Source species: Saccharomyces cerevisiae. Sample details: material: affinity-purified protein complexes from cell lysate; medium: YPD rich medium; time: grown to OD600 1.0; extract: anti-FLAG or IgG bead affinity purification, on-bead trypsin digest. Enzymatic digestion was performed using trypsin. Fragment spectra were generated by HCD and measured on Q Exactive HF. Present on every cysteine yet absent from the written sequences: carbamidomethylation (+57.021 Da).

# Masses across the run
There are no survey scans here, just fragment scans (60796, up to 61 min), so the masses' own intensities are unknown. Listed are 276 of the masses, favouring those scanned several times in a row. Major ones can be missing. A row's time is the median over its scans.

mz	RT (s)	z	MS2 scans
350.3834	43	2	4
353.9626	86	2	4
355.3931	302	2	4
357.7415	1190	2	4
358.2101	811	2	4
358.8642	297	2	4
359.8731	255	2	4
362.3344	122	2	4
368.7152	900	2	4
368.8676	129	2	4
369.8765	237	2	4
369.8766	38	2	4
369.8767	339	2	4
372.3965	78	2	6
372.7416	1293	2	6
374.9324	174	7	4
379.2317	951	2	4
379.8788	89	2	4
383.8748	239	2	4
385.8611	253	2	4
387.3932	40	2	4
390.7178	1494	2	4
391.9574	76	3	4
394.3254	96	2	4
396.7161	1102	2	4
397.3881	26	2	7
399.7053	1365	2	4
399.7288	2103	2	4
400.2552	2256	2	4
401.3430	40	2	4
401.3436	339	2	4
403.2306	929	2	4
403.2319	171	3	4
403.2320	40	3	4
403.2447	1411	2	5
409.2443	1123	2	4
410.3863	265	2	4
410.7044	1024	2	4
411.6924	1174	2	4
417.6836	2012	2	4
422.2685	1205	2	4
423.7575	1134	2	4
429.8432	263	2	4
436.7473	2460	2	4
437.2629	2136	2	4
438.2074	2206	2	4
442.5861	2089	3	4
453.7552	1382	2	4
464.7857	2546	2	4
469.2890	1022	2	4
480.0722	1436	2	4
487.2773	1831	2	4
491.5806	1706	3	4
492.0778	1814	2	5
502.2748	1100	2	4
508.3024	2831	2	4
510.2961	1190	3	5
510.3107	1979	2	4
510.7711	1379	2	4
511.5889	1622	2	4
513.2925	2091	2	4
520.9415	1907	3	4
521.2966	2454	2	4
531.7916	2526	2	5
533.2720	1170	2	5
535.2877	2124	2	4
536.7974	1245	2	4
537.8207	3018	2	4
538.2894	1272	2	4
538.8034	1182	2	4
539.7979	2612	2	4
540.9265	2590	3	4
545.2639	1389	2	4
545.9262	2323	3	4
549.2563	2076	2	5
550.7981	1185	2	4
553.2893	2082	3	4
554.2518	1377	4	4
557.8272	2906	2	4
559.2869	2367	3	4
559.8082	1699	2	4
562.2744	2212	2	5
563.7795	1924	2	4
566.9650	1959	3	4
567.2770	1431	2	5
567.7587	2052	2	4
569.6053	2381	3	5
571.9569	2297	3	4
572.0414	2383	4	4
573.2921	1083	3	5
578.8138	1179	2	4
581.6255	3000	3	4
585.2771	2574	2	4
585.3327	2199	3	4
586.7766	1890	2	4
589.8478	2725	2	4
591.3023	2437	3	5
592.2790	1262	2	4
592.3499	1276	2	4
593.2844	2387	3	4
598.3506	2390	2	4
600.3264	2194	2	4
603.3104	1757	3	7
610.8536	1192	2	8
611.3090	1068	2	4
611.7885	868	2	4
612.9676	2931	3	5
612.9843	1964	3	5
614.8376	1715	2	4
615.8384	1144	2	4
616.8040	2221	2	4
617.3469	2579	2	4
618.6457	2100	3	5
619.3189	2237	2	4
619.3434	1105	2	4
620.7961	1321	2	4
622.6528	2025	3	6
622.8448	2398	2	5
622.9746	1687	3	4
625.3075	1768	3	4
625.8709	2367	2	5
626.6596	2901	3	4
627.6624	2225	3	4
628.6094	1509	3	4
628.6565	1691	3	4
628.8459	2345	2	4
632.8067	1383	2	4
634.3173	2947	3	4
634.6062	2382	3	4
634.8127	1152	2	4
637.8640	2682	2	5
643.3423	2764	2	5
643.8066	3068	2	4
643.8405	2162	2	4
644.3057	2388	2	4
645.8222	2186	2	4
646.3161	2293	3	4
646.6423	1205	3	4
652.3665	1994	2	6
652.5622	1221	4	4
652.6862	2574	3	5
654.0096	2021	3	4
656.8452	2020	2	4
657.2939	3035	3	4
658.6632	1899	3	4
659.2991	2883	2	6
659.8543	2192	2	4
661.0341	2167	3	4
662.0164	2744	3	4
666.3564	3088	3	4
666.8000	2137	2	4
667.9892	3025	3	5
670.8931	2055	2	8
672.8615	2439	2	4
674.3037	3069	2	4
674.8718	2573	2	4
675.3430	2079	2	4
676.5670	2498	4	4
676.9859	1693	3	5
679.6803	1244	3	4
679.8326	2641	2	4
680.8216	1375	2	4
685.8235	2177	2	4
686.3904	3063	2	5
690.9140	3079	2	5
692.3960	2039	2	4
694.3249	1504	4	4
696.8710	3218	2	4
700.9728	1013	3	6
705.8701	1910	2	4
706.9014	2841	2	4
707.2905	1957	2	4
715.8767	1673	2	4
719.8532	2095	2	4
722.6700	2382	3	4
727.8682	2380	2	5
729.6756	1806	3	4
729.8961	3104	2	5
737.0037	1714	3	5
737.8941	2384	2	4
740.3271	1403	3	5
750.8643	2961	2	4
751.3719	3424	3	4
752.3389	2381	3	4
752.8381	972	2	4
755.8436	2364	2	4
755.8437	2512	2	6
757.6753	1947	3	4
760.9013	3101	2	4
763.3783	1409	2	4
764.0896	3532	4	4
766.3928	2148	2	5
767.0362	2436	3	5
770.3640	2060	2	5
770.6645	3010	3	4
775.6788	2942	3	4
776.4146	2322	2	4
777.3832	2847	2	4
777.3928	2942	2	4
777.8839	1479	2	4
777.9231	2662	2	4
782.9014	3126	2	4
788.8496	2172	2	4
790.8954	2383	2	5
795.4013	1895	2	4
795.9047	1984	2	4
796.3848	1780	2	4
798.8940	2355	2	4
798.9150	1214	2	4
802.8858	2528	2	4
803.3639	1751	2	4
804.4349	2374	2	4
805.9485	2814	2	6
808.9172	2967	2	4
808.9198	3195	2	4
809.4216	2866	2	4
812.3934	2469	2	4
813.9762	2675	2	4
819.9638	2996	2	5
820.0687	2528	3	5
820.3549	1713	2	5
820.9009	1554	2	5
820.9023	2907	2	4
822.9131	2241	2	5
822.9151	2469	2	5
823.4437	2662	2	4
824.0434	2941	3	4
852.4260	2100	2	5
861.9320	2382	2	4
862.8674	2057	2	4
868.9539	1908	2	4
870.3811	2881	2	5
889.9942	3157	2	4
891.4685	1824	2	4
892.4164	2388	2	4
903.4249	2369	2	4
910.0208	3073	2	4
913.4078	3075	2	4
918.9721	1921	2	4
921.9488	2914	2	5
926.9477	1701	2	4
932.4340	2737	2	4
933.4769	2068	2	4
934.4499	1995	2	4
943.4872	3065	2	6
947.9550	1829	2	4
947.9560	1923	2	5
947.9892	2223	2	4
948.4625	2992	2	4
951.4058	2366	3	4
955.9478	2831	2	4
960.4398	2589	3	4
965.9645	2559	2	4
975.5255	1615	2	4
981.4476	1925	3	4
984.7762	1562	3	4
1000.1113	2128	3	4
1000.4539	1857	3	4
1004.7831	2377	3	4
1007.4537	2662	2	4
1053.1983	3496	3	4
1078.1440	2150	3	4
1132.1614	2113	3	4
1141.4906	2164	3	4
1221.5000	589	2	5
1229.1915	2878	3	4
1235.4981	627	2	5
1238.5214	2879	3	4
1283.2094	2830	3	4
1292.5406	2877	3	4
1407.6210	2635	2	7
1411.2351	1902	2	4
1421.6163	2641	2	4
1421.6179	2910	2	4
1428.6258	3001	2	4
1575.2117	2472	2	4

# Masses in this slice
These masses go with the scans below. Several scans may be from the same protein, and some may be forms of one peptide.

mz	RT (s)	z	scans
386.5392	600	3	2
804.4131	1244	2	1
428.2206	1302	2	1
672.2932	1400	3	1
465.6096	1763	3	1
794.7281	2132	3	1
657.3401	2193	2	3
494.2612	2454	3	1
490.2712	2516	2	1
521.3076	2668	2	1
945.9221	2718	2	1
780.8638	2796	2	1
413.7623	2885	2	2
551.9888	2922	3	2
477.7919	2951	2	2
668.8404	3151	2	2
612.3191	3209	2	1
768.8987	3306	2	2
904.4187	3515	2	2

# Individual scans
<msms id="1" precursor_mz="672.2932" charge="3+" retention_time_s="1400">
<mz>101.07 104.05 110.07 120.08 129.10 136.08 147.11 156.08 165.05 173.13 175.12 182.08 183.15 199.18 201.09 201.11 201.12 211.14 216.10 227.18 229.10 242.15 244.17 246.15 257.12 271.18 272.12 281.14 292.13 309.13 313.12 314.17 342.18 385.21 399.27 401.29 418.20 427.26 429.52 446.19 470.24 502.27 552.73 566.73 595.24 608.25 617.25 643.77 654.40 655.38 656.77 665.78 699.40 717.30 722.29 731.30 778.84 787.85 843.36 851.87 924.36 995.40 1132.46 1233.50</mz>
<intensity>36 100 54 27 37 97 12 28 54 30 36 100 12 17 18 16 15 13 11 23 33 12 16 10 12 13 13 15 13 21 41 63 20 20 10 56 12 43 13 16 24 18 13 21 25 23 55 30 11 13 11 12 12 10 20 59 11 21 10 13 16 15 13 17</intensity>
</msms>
Rank 1: GGGHHSFEDAHTPMLQMY, probability 90%
Ion assignments:
104.05,immonium M
182.08,y1+
136.08,immonium Y
731.30,b14++
617.25,b12++
110.07,immonium H
313.12,y2+
101.07,immonium Q
229.10,internal-PM
120.08,immonium F
470.24,internal-PMLQ
608.25,b12-H2O++
309.13,b4+
787.85,b15++
566.73,b11++
722.29,b14-H2O++
342.18,internal-PML
1233.50,b12+
924.36,b9+
446.19,b5+
201.11,internal-PM-CO
995.40,b10+
281.14,a4+
1132.46,b11+
851.87,b16++
418.20,a5+
242.15,internal-LQ
665.78,b13++
656.77,b13-H2O++
778.84,b15-H2O++
843.36,b16-NH3++

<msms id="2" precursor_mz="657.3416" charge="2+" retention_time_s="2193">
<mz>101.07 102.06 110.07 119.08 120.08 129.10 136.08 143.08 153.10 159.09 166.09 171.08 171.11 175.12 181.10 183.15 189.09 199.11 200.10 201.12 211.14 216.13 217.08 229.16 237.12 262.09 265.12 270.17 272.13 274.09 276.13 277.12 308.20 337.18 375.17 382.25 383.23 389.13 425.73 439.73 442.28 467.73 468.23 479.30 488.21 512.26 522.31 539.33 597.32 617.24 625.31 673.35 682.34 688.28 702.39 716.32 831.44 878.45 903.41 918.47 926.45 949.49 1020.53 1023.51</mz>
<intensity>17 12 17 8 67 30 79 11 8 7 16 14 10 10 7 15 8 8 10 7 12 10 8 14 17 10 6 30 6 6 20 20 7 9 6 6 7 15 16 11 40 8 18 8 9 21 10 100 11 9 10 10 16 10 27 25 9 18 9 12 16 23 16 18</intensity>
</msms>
Rank 1: TCILHGPVAAQF, probability 90%
Ion assignments:
120.08,immonium F
949.49,b9+
277.12,y2-NH3+
276.13,y2-H2O+
878.45,b8+
110.07,immonium H
101.07,immonium Q
1020.53,b10+
682.34,b6+
166.09,y1+
439.73,b8++
597.32,a5+
625.31,b5+
262.09,b2+
375.17,b3+

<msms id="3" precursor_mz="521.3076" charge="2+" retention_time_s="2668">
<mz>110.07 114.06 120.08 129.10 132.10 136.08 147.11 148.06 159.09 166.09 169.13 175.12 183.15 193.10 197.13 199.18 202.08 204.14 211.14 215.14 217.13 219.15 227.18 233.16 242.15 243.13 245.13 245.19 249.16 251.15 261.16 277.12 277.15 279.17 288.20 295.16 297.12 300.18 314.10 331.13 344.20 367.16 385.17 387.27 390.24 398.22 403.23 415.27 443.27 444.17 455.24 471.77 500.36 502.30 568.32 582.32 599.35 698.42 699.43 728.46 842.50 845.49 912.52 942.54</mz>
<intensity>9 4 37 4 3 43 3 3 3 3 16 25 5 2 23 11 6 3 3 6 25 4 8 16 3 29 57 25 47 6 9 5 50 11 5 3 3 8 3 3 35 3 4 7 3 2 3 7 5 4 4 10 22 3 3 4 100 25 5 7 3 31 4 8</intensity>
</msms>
Rank 1: VPFVPVLDR, probability 99%
Ion assignments:
599.35,y5+
120.08,immonium F
344.20,b3+
845.49,y7+
175.12,y1+
698.42,y6+
197.13,b2+
169.13,a2+
471.77,y8++
942.54,y8+
300.18,y5++
415.27,a4+
443.27,b4+
582.32,y5-NH3+
502.30,y4+
403.23,y3+

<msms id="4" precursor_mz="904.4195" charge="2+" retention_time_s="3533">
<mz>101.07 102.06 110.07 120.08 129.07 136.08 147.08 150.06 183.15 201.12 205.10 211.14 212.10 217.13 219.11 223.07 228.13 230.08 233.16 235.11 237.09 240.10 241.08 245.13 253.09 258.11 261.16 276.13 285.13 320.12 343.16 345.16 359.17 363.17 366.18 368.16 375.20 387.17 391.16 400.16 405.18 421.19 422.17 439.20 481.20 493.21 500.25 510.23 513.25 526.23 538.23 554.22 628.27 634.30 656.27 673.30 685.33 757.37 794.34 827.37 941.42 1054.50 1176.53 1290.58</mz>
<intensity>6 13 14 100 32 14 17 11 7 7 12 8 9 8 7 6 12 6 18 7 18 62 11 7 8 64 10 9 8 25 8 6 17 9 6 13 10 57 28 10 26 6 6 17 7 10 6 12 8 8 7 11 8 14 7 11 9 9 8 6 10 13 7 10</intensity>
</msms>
Rank 1: EQFLNAQDIDHFLSM, probability 99%
Ion assignments:
120.08,immonium F
258.11,b2+
240.10,b2-H2O+
387.17,b3-H2O+
405.18,b3+
237.09,y2+
233.16,internal-FL-CO
110.07,immonium H
634.30,y5+
102.06,a1+
228.13,internal-LN
150.06,y1+
241.08,b2-NH3+
400.16,internal-DHF
1290.58,y11+
261.16,internal-FL
375.20,internal-FLN
276.13,internal-QF
685.33,b6-H2O+
513.25,internal-IDHF
253.09,internal-DH
285.13,internal-HF
1176.53,y10+
201.12,internal-LS
481.20,internal-DIDH
500.25,b4-H2O+
101.07,immonium Q
366.18,internal-IDH

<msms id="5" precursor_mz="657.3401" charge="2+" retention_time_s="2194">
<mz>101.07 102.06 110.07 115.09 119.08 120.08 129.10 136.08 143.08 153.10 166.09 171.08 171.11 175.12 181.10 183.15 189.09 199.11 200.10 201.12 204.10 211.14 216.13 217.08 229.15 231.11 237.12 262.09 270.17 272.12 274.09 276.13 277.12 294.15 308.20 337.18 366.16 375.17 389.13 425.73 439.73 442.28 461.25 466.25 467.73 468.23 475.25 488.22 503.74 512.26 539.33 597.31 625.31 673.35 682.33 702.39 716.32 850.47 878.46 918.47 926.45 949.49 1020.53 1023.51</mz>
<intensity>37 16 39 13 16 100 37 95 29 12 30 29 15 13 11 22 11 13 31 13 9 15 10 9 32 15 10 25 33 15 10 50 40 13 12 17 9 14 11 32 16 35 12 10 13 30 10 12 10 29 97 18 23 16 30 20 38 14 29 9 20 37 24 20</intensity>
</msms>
The same precursor as scan 2 and at about the same time. Shared peaks include that scan's b3+, b5+, b6+, b8+, b8++, b9+, b10+ and y1+.
Rank 1: TCILHGPVAAQF, probability 99%
Ion assignments:
120.08,immonium F
276.13,y2-H2O+
277.12,y2-NH3+
110.07,immonium H
949.49,b9+
101.07,immonium Q
166.09,y1+
682.33,b6+
878.46,b8+
262.09,b2+
1020.53,b10+
625.31,b5+
597.31,a5+
439.73,b8++
375.17,b3+
850.47,a8+
294.15,y2+
475.25,b9++
466.25,b9-H2O++

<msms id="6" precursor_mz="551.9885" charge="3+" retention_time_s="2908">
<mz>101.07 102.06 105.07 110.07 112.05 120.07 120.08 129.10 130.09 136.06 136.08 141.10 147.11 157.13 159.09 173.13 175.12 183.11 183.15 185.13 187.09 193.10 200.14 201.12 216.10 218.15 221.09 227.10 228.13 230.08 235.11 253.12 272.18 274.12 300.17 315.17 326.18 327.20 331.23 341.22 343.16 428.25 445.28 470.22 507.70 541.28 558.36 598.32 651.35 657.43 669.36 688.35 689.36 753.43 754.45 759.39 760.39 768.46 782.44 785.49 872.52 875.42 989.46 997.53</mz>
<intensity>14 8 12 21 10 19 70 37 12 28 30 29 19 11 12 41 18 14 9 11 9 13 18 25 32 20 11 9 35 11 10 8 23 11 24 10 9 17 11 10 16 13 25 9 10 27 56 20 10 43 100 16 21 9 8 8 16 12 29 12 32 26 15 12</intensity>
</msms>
Rank 1: KPGSIDAISQVINIAK, probability 99%
Ion assignments:
669.36,b7+
558.36,y5+
657.43,y6+
129.10,y1-H2O+
872.52,y8+
782.44,b8+
201.12,y2-NH3+
445.28,y4+
218.15,y2+
598.32,b6+
147.11,y1+
200.14,y2-H2O+
327.20,internal-VIN
101.07,immonium Q
428.25,y4-NH3+
105.07,b2-NH3++
768.46,y7-NH3+
997.53,b10+
130.09,y1-NH3+
785.49,y7+
331.23,y3+
341.22,internal-QVI
315.17,internal-SQV
651.35,b7-H2O+
470.22,internal-PGSID
326.18,b7-H2O++
754.45,a8+

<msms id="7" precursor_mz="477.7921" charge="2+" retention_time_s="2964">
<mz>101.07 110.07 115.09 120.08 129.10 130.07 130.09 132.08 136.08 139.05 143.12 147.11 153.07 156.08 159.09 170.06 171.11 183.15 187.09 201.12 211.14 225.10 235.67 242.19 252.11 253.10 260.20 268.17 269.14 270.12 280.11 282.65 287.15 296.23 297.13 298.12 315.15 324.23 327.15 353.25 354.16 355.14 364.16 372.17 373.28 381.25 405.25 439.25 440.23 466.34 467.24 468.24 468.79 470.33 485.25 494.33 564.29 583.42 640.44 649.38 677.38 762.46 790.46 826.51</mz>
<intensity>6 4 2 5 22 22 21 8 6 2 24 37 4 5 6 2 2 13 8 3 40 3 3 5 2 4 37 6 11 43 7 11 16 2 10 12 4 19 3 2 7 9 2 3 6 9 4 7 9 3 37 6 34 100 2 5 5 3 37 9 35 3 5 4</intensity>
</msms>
Rank 1: QWGIPLIK, probability 99%
Ion assignments:
470.33,y4+
211.14,internal-IP
467.24,b4-H2O+
147.11,y1+
260.20,y2+
640.44,y6+
677.38,b6-H2O+
468.79,parent-H2O++
143.12,internal-GI-CO
129.10,y1-H2O+
130.09,y1-NH3+
324.23,internal-IPL
287.15,a2+
183.15,internal-IP-CO
298.12,b2-NH3+
297.13,b2-H2O+
381.25,internal-GIPL
355.14,b3-NH3+
354.16,b3-H2O+
373.28,y3+
101.07,a1+
159.09,immonium W
268.17,internal-GIP
564.29,b5-H2O+
242.19,y2-H2O+
790.46,b7-H2O+
405.25,y7-NH3++
826.51,y7+
315.15,b2+
372.17,b3+
235.67,y4++
583.42,y5+
171.11,internal-GI
485.25,b4+

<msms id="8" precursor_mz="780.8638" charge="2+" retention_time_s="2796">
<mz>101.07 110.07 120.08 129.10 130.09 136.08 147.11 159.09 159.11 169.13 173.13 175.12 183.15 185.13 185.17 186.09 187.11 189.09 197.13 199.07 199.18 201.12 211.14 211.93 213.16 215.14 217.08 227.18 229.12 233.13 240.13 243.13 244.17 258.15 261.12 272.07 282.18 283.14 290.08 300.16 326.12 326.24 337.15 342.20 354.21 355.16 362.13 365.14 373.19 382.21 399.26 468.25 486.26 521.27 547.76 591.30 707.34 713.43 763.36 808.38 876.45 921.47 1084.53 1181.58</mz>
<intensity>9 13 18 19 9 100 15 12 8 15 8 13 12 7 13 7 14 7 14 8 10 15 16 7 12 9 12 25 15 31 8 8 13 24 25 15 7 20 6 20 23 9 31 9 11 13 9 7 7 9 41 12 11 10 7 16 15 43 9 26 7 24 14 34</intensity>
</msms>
Rank 1: DTYPYLTGEWSTK, probability 99%
Ion assignments:
136.08,immonium Y
1181.58,y10+
808.38,y7+
921.47,y8+
129.10,y1-H2O+
591.30,y10++
147.11,y1+
707.34,y6+
1084.53,y9+
217.08,b2+
159.09,immonium W
521.27,y4+
362.13,b3-H2O+
130.09,y1-NH3+
199.07,b2-H2O+
189.09,a2+

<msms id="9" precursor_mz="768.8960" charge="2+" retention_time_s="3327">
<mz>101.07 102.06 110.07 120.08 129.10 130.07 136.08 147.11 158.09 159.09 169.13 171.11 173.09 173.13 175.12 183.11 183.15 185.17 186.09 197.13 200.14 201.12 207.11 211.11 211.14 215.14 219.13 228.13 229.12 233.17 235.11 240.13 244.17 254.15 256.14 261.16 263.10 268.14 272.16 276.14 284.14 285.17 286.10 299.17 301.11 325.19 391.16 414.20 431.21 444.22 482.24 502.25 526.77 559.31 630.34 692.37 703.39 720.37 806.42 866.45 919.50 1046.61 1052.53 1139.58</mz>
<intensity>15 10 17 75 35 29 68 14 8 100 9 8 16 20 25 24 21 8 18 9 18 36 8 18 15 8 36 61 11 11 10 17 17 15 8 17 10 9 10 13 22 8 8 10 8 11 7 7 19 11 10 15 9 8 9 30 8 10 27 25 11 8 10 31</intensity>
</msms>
Rank 1: LNADFQKPWFATV, probability 75%
Ion assignments:
159.09,immonium W
120.08,immonium F
228.13,b2+
201.12,y2-H2O+
219.13,y2+
431.21,internal-PWF
200.14,a2+
211.11,b2-NH3+
101.07,immonium Q
502.25,internal-PWFA
299.17,b3+
720.37,y6+
272.16,y3-H2O+
559.31,internal-KPWF
301.11,internal-NAD
414.20,b4+

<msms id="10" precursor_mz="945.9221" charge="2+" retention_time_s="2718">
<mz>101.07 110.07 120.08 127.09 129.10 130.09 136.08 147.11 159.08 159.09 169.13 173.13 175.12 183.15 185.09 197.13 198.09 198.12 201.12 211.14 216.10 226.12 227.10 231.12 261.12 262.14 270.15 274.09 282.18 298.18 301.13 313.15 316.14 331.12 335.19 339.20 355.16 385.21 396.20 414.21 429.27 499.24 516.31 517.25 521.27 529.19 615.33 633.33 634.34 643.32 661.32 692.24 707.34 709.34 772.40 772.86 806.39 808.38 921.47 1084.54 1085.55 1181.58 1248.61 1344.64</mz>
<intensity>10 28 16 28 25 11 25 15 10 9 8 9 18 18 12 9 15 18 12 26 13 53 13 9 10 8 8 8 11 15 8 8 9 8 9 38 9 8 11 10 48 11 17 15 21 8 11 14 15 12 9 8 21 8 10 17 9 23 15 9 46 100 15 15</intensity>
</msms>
Against scan 8, this peptide measures about 330.12 Da heavier. The peaks in common include scan 8's y1+, y4+, y6+, y7+, y8+, y9+ and y10+.
Rank 1: GSADDTYPYLTGEWSTK, probability 99%
Ion assignments:
1181.58,y10+
136.08,immonium Y
129.10,y1-H2O+
808.38,y7+
707.34,y6+
521.27,y4+
198.09,b3-H2O+
147.11,y1+
1344.64,y11+
921.47,y8+
216.10,b3+
130.09,y1-NH3+
159.09,immonium W
661.32,internal-PYLTGE
1084.54,y9+
335.19,y3+
692.24,b7-H2O+
331.12,b4+
529.19,b6-H2O+

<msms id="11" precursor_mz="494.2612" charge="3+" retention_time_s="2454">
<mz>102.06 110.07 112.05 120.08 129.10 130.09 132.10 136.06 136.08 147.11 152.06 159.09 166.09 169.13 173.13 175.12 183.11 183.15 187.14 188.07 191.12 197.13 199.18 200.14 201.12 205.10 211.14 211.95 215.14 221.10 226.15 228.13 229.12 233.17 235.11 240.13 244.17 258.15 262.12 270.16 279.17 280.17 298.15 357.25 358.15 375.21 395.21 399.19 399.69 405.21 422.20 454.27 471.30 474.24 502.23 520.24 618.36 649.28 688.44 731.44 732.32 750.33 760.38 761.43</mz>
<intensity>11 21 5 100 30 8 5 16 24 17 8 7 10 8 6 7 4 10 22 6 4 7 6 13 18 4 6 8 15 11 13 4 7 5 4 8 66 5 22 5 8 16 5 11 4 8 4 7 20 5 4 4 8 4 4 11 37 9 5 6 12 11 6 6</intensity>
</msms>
Rank 1: KEFDETIFNLPK, probability 99%
Ion assignments:
120.08,immonium F
244.17,y2+
618.36,y5+
129.10,y1-H2O+
187.14,internal-TI-CO
262.12,internal-FN
147.11,y1+
215.14,internal-TI
200.14,internal-NL-CO
226.15,y2-H2O+
732.32,b6-H2O+
520.24,b4+
750.33,b6+
357.25,y3+
102.06,immonium E
183.15,internal-LP-CO
649.28,b5+
471.30,y4+
240.13,b2-H2O+
130.09,y1-NH3+
375.21,internal-IFN
197.13,internal-TI-H2O
211.14,internal-LP
731.44,y6+
258.15,b2+
405.21,b3+
502.23,b4-H2O+
454.27,y4-NH3+
228.13,internal-NL

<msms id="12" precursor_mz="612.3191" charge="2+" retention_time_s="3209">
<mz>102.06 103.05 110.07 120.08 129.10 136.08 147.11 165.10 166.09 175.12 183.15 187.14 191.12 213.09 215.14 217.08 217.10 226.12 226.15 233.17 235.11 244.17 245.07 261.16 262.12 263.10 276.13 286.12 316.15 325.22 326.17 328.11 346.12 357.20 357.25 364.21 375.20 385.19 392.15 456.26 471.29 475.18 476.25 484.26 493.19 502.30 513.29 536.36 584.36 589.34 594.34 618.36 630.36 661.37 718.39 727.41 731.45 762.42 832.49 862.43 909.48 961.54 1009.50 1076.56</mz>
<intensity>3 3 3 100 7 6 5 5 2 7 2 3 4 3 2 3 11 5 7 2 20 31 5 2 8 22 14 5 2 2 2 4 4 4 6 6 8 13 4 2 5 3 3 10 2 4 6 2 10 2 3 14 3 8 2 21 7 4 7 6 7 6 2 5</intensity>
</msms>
Compared with scan 11, this peptide measures about 257.14 Da lighter. The peaks in common include scan 11's y1+, y2+, y3+, y4+, y5+ and y6+. Shifted by that mass: scan 11's b4+ to 263.10 (b2+ here), b5+ to 392.15 (b3+ here), b6+ to 493.19 (b4+ here).
Rank 1: FDETIFNLPK, probability 99%
Ion assignments:
120.08,immonium F
244.17,y2+
263.10,b2+
235.11,a2+
618.36,y5+
262.12,internal-FN
375.20,internal-IFN
129.10,y1-H2O+
731.45,y6+
226.15,y2-H2O+
832.49,y7+
961.54,y8+
357.25,y3+
1076.56,y9+
471.29,y4+
147.11,y1+
346.12,internal-DET
328.11,internal-DET-H2O
392.15,b3+
475.18,b4-H2O+
187.14,internal-TI-CO
476.25,internal-TIFN
102.06,immonium E
233.17,internal-IF-CO
261.16,internal-IF
493.19,b4+
215.14,internal-TI

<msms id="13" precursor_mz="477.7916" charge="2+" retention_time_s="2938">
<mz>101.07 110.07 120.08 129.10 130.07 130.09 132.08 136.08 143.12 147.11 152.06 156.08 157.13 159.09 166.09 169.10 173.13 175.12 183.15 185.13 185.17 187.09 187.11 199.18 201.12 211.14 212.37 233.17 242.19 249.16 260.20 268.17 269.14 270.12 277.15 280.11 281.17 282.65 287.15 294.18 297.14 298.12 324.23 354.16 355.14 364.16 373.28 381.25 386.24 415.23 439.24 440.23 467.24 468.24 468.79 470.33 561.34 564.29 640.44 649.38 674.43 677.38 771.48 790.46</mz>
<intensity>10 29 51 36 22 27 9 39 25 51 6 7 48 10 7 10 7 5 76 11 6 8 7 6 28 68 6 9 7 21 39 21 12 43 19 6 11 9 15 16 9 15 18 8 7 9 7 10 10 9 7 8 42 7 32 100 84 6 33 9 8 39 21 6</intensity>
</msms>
Same precursor as scan 7 and at about the same time. Recurring here: scan 7's y1+, y2+, y3+, y4+ and y6+.
Rank 1: QWGIPLIK, probability 99%
Ion assignments:
470.33,y4+
147.11,y1+
467.24,b4-H2O+
260.20,y2+
677.38,b6-H2O+
129.10,y1-H2O+
640.44,y6+
468.79,parent-H2O++
130.09,y1-NH3+
268.17,internal-GIP
324.23,internal-IPL
298.12,b2-NH3+
287.15,a2+
101.07,a1+
159.09,immonium W
381.25,internal-GIPL
297.14,b2-H2O+
354.16,b3-H2O+
242.19,y2-H2O+
373.28,y3+
355.14,b3-NH3+
564.29,b5-H2O+
790.46,b7-H2O+

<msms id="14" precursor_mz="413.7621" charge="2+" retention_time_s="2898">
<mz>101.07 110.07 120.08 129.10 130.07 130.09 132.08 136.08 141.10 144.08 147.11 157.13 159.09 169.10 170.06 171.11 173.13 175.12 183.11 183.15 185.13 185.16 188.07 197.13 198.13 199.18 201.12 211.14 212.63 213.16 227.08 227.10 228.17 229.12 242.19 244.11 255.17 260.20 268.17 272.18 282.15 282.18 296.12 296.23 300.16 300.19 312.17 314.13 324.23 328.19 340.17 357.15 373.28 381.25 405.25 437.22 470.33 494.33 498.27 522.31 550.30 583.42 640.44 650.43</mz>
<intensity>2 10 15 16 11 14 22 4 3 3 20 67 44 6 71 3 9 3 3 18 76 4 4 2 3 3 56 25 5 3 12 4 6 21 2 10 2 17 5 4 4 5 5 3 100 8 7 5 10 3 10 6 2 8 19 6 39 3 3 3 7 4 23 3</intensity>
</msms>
Relative to scan 13, this peptide measures about 128.06 Da lighter. Recurring here: scan 13's y1+, y2+, y3+, y4+ and y6+.
Rank 1: WGIPLIK, probability 99%
Ion assignments:
159.09,immonium W
470.33,y4+
640.44,y6+
147.11,y1+
405.25,parent-NH3++
260.20,y2+
129.10,y1-H2O+
130.09,y1-NH3+
244.11,b2+
324.23,internal-IPL
381.25,internal-GIPL
268.17,internal-GIP
583.42,y5+
373.28,y3+
242.19,y2-H2O+

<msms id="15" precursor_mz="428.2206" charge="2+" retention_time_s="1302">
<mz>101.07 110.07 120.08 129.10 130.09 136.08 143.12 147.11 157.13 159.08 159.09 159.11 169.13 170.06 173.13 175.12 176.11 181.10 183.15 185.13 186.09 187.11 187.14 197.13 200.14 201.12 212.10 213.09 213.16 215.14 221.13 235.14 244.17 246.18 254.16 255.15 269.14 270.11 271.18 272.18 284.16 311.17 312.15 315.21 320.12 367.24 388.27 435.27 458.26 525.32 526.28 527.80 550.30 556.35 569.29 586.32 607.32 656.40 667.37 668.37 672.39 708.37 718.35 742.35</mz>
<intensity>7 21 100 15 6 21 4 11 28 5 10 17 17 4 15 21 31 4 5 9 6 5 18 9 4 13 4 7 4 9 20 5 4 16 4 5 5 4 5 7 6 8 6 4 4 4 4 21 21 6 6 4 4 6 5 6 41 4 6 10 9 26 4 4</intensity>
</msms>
Rank 1: FTGDFLR, probability 99%
Ion assignments:
120.08,immonium F
607.32,y5+
708.37,y6+
435.27,y3+
175.12,y1+
221.13,a2+
271.18,y2-NH3+
320.12,internal-GDF
550.30,y4+

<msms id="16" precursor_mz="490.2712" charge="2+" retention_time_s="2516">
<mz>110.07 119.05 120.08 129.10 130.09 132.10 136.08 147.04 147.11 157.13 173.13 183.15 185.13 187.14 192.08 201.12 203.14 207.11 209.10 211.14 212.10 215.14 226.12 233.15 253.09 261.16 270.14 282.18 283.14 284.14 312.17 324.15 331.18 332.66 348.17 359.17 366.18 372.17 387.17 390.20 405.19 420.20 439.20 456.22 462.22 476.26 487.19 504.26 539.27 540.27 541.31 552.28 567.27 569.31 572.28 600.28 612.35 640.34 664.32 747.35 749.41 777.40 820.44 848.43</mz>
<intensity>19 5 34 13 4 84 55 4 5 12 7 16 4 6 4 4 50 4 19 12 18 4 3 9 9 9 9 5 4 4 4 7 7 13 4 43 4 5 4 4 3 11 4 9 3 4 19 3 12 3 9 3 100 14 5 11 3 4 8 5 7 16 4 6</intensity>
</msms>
Rank 1: AHPNFPIAL, probability 99%
Ion assignments:
567.27,b5+
132.10,y1+
203.14,y2+
359.17,internal-PNF
120.08,immonium F
110.07,immonium H
209.10,b2+
212.10,internal-PN
777.40,b7+
183.15,internal-PI-CO
569.31,internal-PNFPI
332.66,b6++
539.27,a5+
211.14,internal-PI
420.20,b4+
456.22,internal-PNFP
664.32,b6+
749.41,a7+
324.15,b6-NH3++
848.43,b8+
282.18,internal-PIA
284.14,b5++
640.34,internal-PNFPIA
185.13,y2-H2O+
820.44,a8+

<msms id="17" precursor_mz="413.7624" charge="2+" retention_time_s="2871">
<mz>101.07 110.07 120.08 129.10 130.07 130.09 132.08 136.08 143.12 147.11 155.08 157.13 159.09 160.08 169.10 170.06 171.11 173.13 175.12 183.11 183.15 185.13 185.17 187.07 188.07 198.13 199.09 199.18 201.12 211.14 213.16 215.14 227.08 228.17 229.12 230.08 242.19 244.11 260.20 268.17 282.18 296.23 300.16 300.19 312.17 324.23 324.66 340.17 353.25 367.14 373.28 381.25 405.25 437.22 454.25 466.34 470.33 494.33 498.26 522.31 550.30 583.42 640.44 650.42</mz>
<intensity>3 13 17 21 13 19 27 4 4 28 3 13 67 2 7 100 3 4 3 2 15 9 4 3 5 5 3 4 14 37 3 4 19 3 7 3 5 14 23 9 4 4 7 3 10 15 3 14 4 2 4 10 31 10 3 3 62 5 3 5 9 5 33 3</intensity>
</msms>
The same precursor as scan 14 and at about the same time. The peaks in common include scan 14's b2+, y1+, y2+, y3+, y4+, y5+ and y6+.
Rank 1: WGIPLIK, probability 99%
Ion assignments:
159.09,immonium W
470.33,y4+
640.44,y6+
405.25,parent-NH3++
147.11,y1+
260.20,y2+
129.10,y1-H2O+
130.09,y1-NH3+
324.23,internal-IPL
244.11,b2+
381.25,internal-GIPL
268.17,internal-GIP
583.42,y5+
242.19,y2-H2O+
373.28,y3+
454.25,b4+

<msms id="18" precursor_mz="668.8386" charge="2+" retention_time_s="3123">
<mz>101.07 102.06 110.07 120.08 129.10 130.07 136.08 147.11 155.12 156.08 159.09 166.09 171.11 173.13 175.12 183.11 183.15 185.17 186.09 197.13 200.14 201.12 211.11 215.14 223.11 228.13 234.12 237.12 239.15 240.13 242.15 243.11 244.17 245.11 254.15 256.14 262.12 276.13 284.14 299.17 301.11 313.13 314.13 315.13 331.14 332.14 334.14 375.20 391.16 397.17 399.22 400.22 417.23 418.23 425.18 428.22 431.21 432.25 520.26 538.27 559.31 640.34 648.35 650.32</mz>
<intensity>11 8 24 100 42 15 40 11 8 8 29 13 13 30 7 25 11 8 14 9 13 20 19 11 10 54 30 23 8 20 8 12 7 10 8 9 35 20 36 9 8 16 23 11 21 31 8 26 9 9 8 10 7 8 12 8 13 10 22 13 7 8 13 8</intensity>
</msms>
Rank 1: LNADFQKPWFA, probability 99%
Ion assignments:
120.08,immonium F
228.13,b2+
159.09,immonium W
237.12,y2+
520.26,y4+
211.11,b2-NH3+
431.21,internal-PWF
648.35,y5+
200.14,a2+
101.07,immonium Q
397.17,b4-NH3+
299.17,b3+
301.11,internal-NAD
334.14,internal-ADF
559.31,internal-KPWF

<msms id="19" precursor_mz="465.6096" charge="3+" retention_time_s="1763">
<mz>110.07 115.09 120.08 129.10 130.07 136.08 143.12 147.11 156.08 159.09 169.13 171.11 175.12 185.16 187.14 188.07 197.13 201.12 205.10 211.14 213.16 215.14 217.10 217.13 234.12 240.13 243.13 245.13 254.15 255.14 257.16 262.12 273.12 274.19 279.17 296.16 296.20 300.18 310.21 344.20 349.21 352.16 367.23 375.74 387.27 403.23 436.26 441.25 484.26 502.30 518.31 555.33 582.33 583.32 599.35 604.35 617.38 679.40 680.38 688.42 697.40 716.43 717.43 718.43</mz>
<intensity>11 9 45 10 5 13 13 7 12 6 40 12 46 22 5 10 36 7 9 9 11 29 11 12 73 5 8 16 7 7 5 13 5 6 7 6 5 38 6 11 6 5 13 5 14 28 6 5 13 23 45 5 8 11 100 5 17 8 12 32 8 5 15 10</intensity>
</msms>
Compared with scan 3, this peptide measures about 353.21 Da heavier. Recurring here: that scan's y1+, y3+, y4+, y5+ and y5++. Shifted by that mass: that scan's b3+ to 697.40 (b6+ here).
Rank 1: QKPVPFVPVLDR, probability 99%
Ion assignments:
599.35,y5+
175.12,y1+
120.08,b2-H2O++
300.18,y5++
403.23,y3+
502.30,y4+
680.38,b6-NH3+
344.20,internal-VPF
679.40,b6-H2O+
697.40,b6+
582.33,y5-NH3+
436.26,b4-NH3+
310.21,internal-PVL
349.21,b6++
257.16,b2+
273.12,y2-NH3+
296.20,internal-VPV
441.25,internal-PVPF
240.13,b2-NH3+

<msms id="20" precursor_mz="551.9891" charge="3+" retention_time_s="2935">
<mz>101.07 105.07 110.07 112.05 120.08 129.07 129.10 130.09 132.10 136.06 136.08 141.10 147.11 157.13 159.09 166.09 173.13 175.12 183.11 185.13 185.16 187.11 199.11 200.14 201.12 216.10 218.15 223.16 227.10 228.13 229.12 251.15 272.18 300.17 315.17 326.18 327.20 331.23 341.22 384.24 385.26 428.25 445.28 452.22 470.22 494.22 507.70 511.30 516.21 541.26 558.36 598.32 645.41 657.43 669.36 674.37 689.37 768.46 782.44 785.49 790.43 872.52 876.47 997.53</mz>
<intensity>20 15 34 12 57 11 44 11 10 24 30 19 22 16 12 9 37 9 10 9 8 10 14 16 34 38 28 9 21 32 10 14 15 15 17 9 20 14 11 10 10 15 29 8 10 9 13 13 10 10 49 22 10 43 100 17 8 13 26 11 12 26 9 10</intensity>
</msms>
The same precursor as scan 6 and at about the same time. The peaks in common include scan 6's y1+, y2+, y3+, y4+, y5+, y6+, y7+ and y8+.
Rank 1: KPGSIDAISQVINIAK, probability 99%
Ion assignments:
669.36,b7+
558.36,y5+
129.10,y1-H2O+
657.43,y6+
201.12,y2-NH3+
445.28,y4+
218.15,y2+
782.44,b8+
872.52,y8+
147.11,y1+
598.32,b6+
327.20,internal-VIN
101.07,immonium Q
315.17,internal-SQV
200.14,y2-H2O+
105.07,b2-NH3++
428.25,y4-NH3+
331.23,y3+
768.46,y7-NH3+
785.49,y7+
130.09,y1-NH3+
341.22,internal-QVI
470.22,internal-PGSID
541.26,internal-PGSIDA
997.53,b10+
326.18,b7-H2O++

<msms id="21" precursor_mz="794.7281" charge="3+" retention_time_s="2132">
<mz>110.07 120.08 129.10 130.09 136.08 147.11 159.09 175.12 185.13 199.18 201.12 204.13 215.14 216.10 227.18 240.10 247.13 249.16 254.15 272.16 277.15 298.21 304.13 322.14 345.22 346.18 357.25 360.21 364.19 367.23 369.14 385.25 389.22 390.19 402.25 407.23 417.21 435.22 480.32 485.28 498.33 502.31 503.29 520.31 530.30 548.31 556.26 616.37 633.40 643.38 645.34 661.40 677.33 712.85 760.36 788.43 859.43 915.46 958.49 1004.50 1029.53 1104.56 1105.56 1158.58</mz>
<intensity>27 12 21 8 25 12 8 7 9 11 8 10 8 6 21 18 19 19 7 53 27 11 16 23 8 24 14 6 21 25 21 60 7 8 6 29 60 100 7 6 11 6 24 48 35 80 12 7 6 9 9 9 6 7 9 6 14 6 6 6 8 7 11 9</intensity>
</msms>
Rank 1: KDSLWQSEHLEAVVDQDVQR, probability 90%
Ion assignments:
110.07,immonium H
859.43,y7+
556.26,b9++
760.36,y6+
1158.58,y10+
645.34,y5+
1029.53,y9+
159.09,immonium W
175.12,y1+
712.85,b12++
958.49,y8+
677.33,b11++
402.25,y3+

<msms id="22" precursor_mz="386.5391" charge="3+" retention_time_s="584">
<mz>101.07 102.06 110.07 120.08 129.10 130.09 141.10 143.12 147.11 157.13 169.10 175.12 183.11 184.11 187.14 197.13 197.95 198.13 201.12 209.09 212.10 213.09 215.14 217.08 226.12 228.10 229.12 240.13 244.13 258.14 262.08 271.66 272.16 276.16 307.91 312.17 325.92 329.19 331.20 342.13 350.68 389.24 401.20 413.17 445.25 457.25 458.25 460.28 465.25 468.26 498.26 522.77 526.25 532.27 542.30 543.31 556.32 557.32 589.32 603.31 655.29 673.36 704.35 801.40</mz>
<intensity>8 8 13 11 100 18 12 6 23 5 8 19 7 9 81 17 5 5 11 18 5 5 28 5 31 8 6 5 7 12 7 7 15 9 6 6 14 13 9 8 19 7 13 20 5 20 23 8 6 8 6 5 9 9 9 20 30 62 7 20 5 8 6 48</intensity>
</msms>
Rank 1: LDKPDEAIEK, probability 99%
Ion assignments:
129.10,y1-H2O+
801.40,y7+
147.11,y1+
130.09,y1-NH3+
401.20,y7++
258.14,y2-H2O+
201.12,a2+
276.16,y2+
102.06,immonium E
460.28,y4+
589.32,y5+
389.24,y3+
704.35,y6+
229.12,b2+
465.25,y8++
522.77,y9++

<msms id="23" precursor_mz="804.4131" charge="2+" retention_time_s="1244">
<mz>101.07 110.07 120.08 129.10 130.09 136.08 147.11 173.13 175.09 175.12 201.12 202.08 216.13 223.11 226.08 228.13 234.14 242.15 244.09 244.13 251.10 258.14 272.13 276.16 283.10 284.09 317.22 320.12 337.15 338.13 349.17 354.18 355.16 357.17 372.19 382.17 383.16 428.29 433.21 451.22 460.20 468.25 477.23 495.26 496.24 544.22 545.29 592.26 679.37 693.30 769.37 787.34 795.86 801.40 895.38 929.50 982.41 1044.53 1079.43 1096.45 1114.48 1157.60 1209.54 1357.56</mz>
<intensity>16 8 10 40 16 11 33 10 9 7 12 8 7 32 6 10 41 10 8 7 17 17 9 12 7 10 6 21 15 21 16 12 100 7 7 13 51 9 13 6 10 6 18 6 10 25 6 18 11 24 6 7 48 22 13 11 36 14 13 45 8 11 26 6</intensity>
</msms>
Relative to scan 22, this peptide measures about 450.22 Da heavier. The peaks in common include that scan's y1+, y2+ and y7+.
Rank 1: SYSLLDKPDEAIEK, probability 99%
Ion assignments:
129.10,y1-H2O+
147.11,y1+
223.11,a2+
801.40,y7+
338.13,b3+
320.12,b3-H2O+
258.14,y2-H2O+
251.10,b2+
130.09,y1-NH3+
1044.53,y9+
433.21,b4-H2O+
276.16,y2+
1157.60,y10+
929.50,y8+
679.37,y12++
136.08,immonium Y
451.22,b4+

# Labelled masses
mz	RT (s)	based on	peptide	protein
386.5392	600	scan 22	LDKPDEAIEK	FAS1
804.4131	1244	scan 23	SYSLLDKPDEAIEK	FAS1
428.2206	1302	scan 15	FTGDFLR	FAS1
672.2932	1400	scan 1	GGGHHSFEDAHTPMLQMY	FAS1
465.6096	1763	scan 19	QKPVPFVPVLDR	FAS1
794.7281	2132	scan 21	KDSLWQSEHLEAVVDQDVQR	FAS1
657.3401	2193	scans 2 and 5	TCILHGPVAAQF	FAS1
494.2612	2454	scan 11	KEFDETIFNLPK	FAS1
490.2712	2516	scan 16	AHPNFPIAL	FAS1
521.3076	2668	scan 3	VPFVPVLDR	FAS1
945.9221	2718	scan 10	GSADDTYPYLTGEWSTK	FAS1
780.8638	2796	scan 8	DTYPYLTGEWSTK	FAS1
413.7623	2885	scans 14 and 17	WGIPLIK	FAS1
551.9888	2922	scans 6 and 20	KPGSIDAISQVINIAK	FAS1
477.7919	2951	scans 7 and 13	QWGIPLIK	FAS1
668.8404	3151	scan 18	LNADFQKPWFA	FAS1
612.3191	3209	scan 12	FDETIFNLPK	FAS1
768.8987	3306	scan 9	LNADFQKPWFATV (uncertain)	FAS1, if the peptide is right
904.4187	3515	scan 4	EQFLNAQDIDHFLSM	FAS1

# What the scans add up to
- Scans 1, 2, 3, 4, 5, 6, 7, 8, 10, 11, 12, 13, 14, 15, 16, 17, 18, 19, 20, 21, 22 and 23: 18 peptides of Fatty acid synthase subunit beta (FAS1, P07149). These scans cover residues 660-667, 706-730, 737-754, 772-788, 866-877, 895-905, 946-952, 969-982, 992-1006, 1012-1023 and 1031-1062 of its 2051 residues. Scan 9 may belong here too.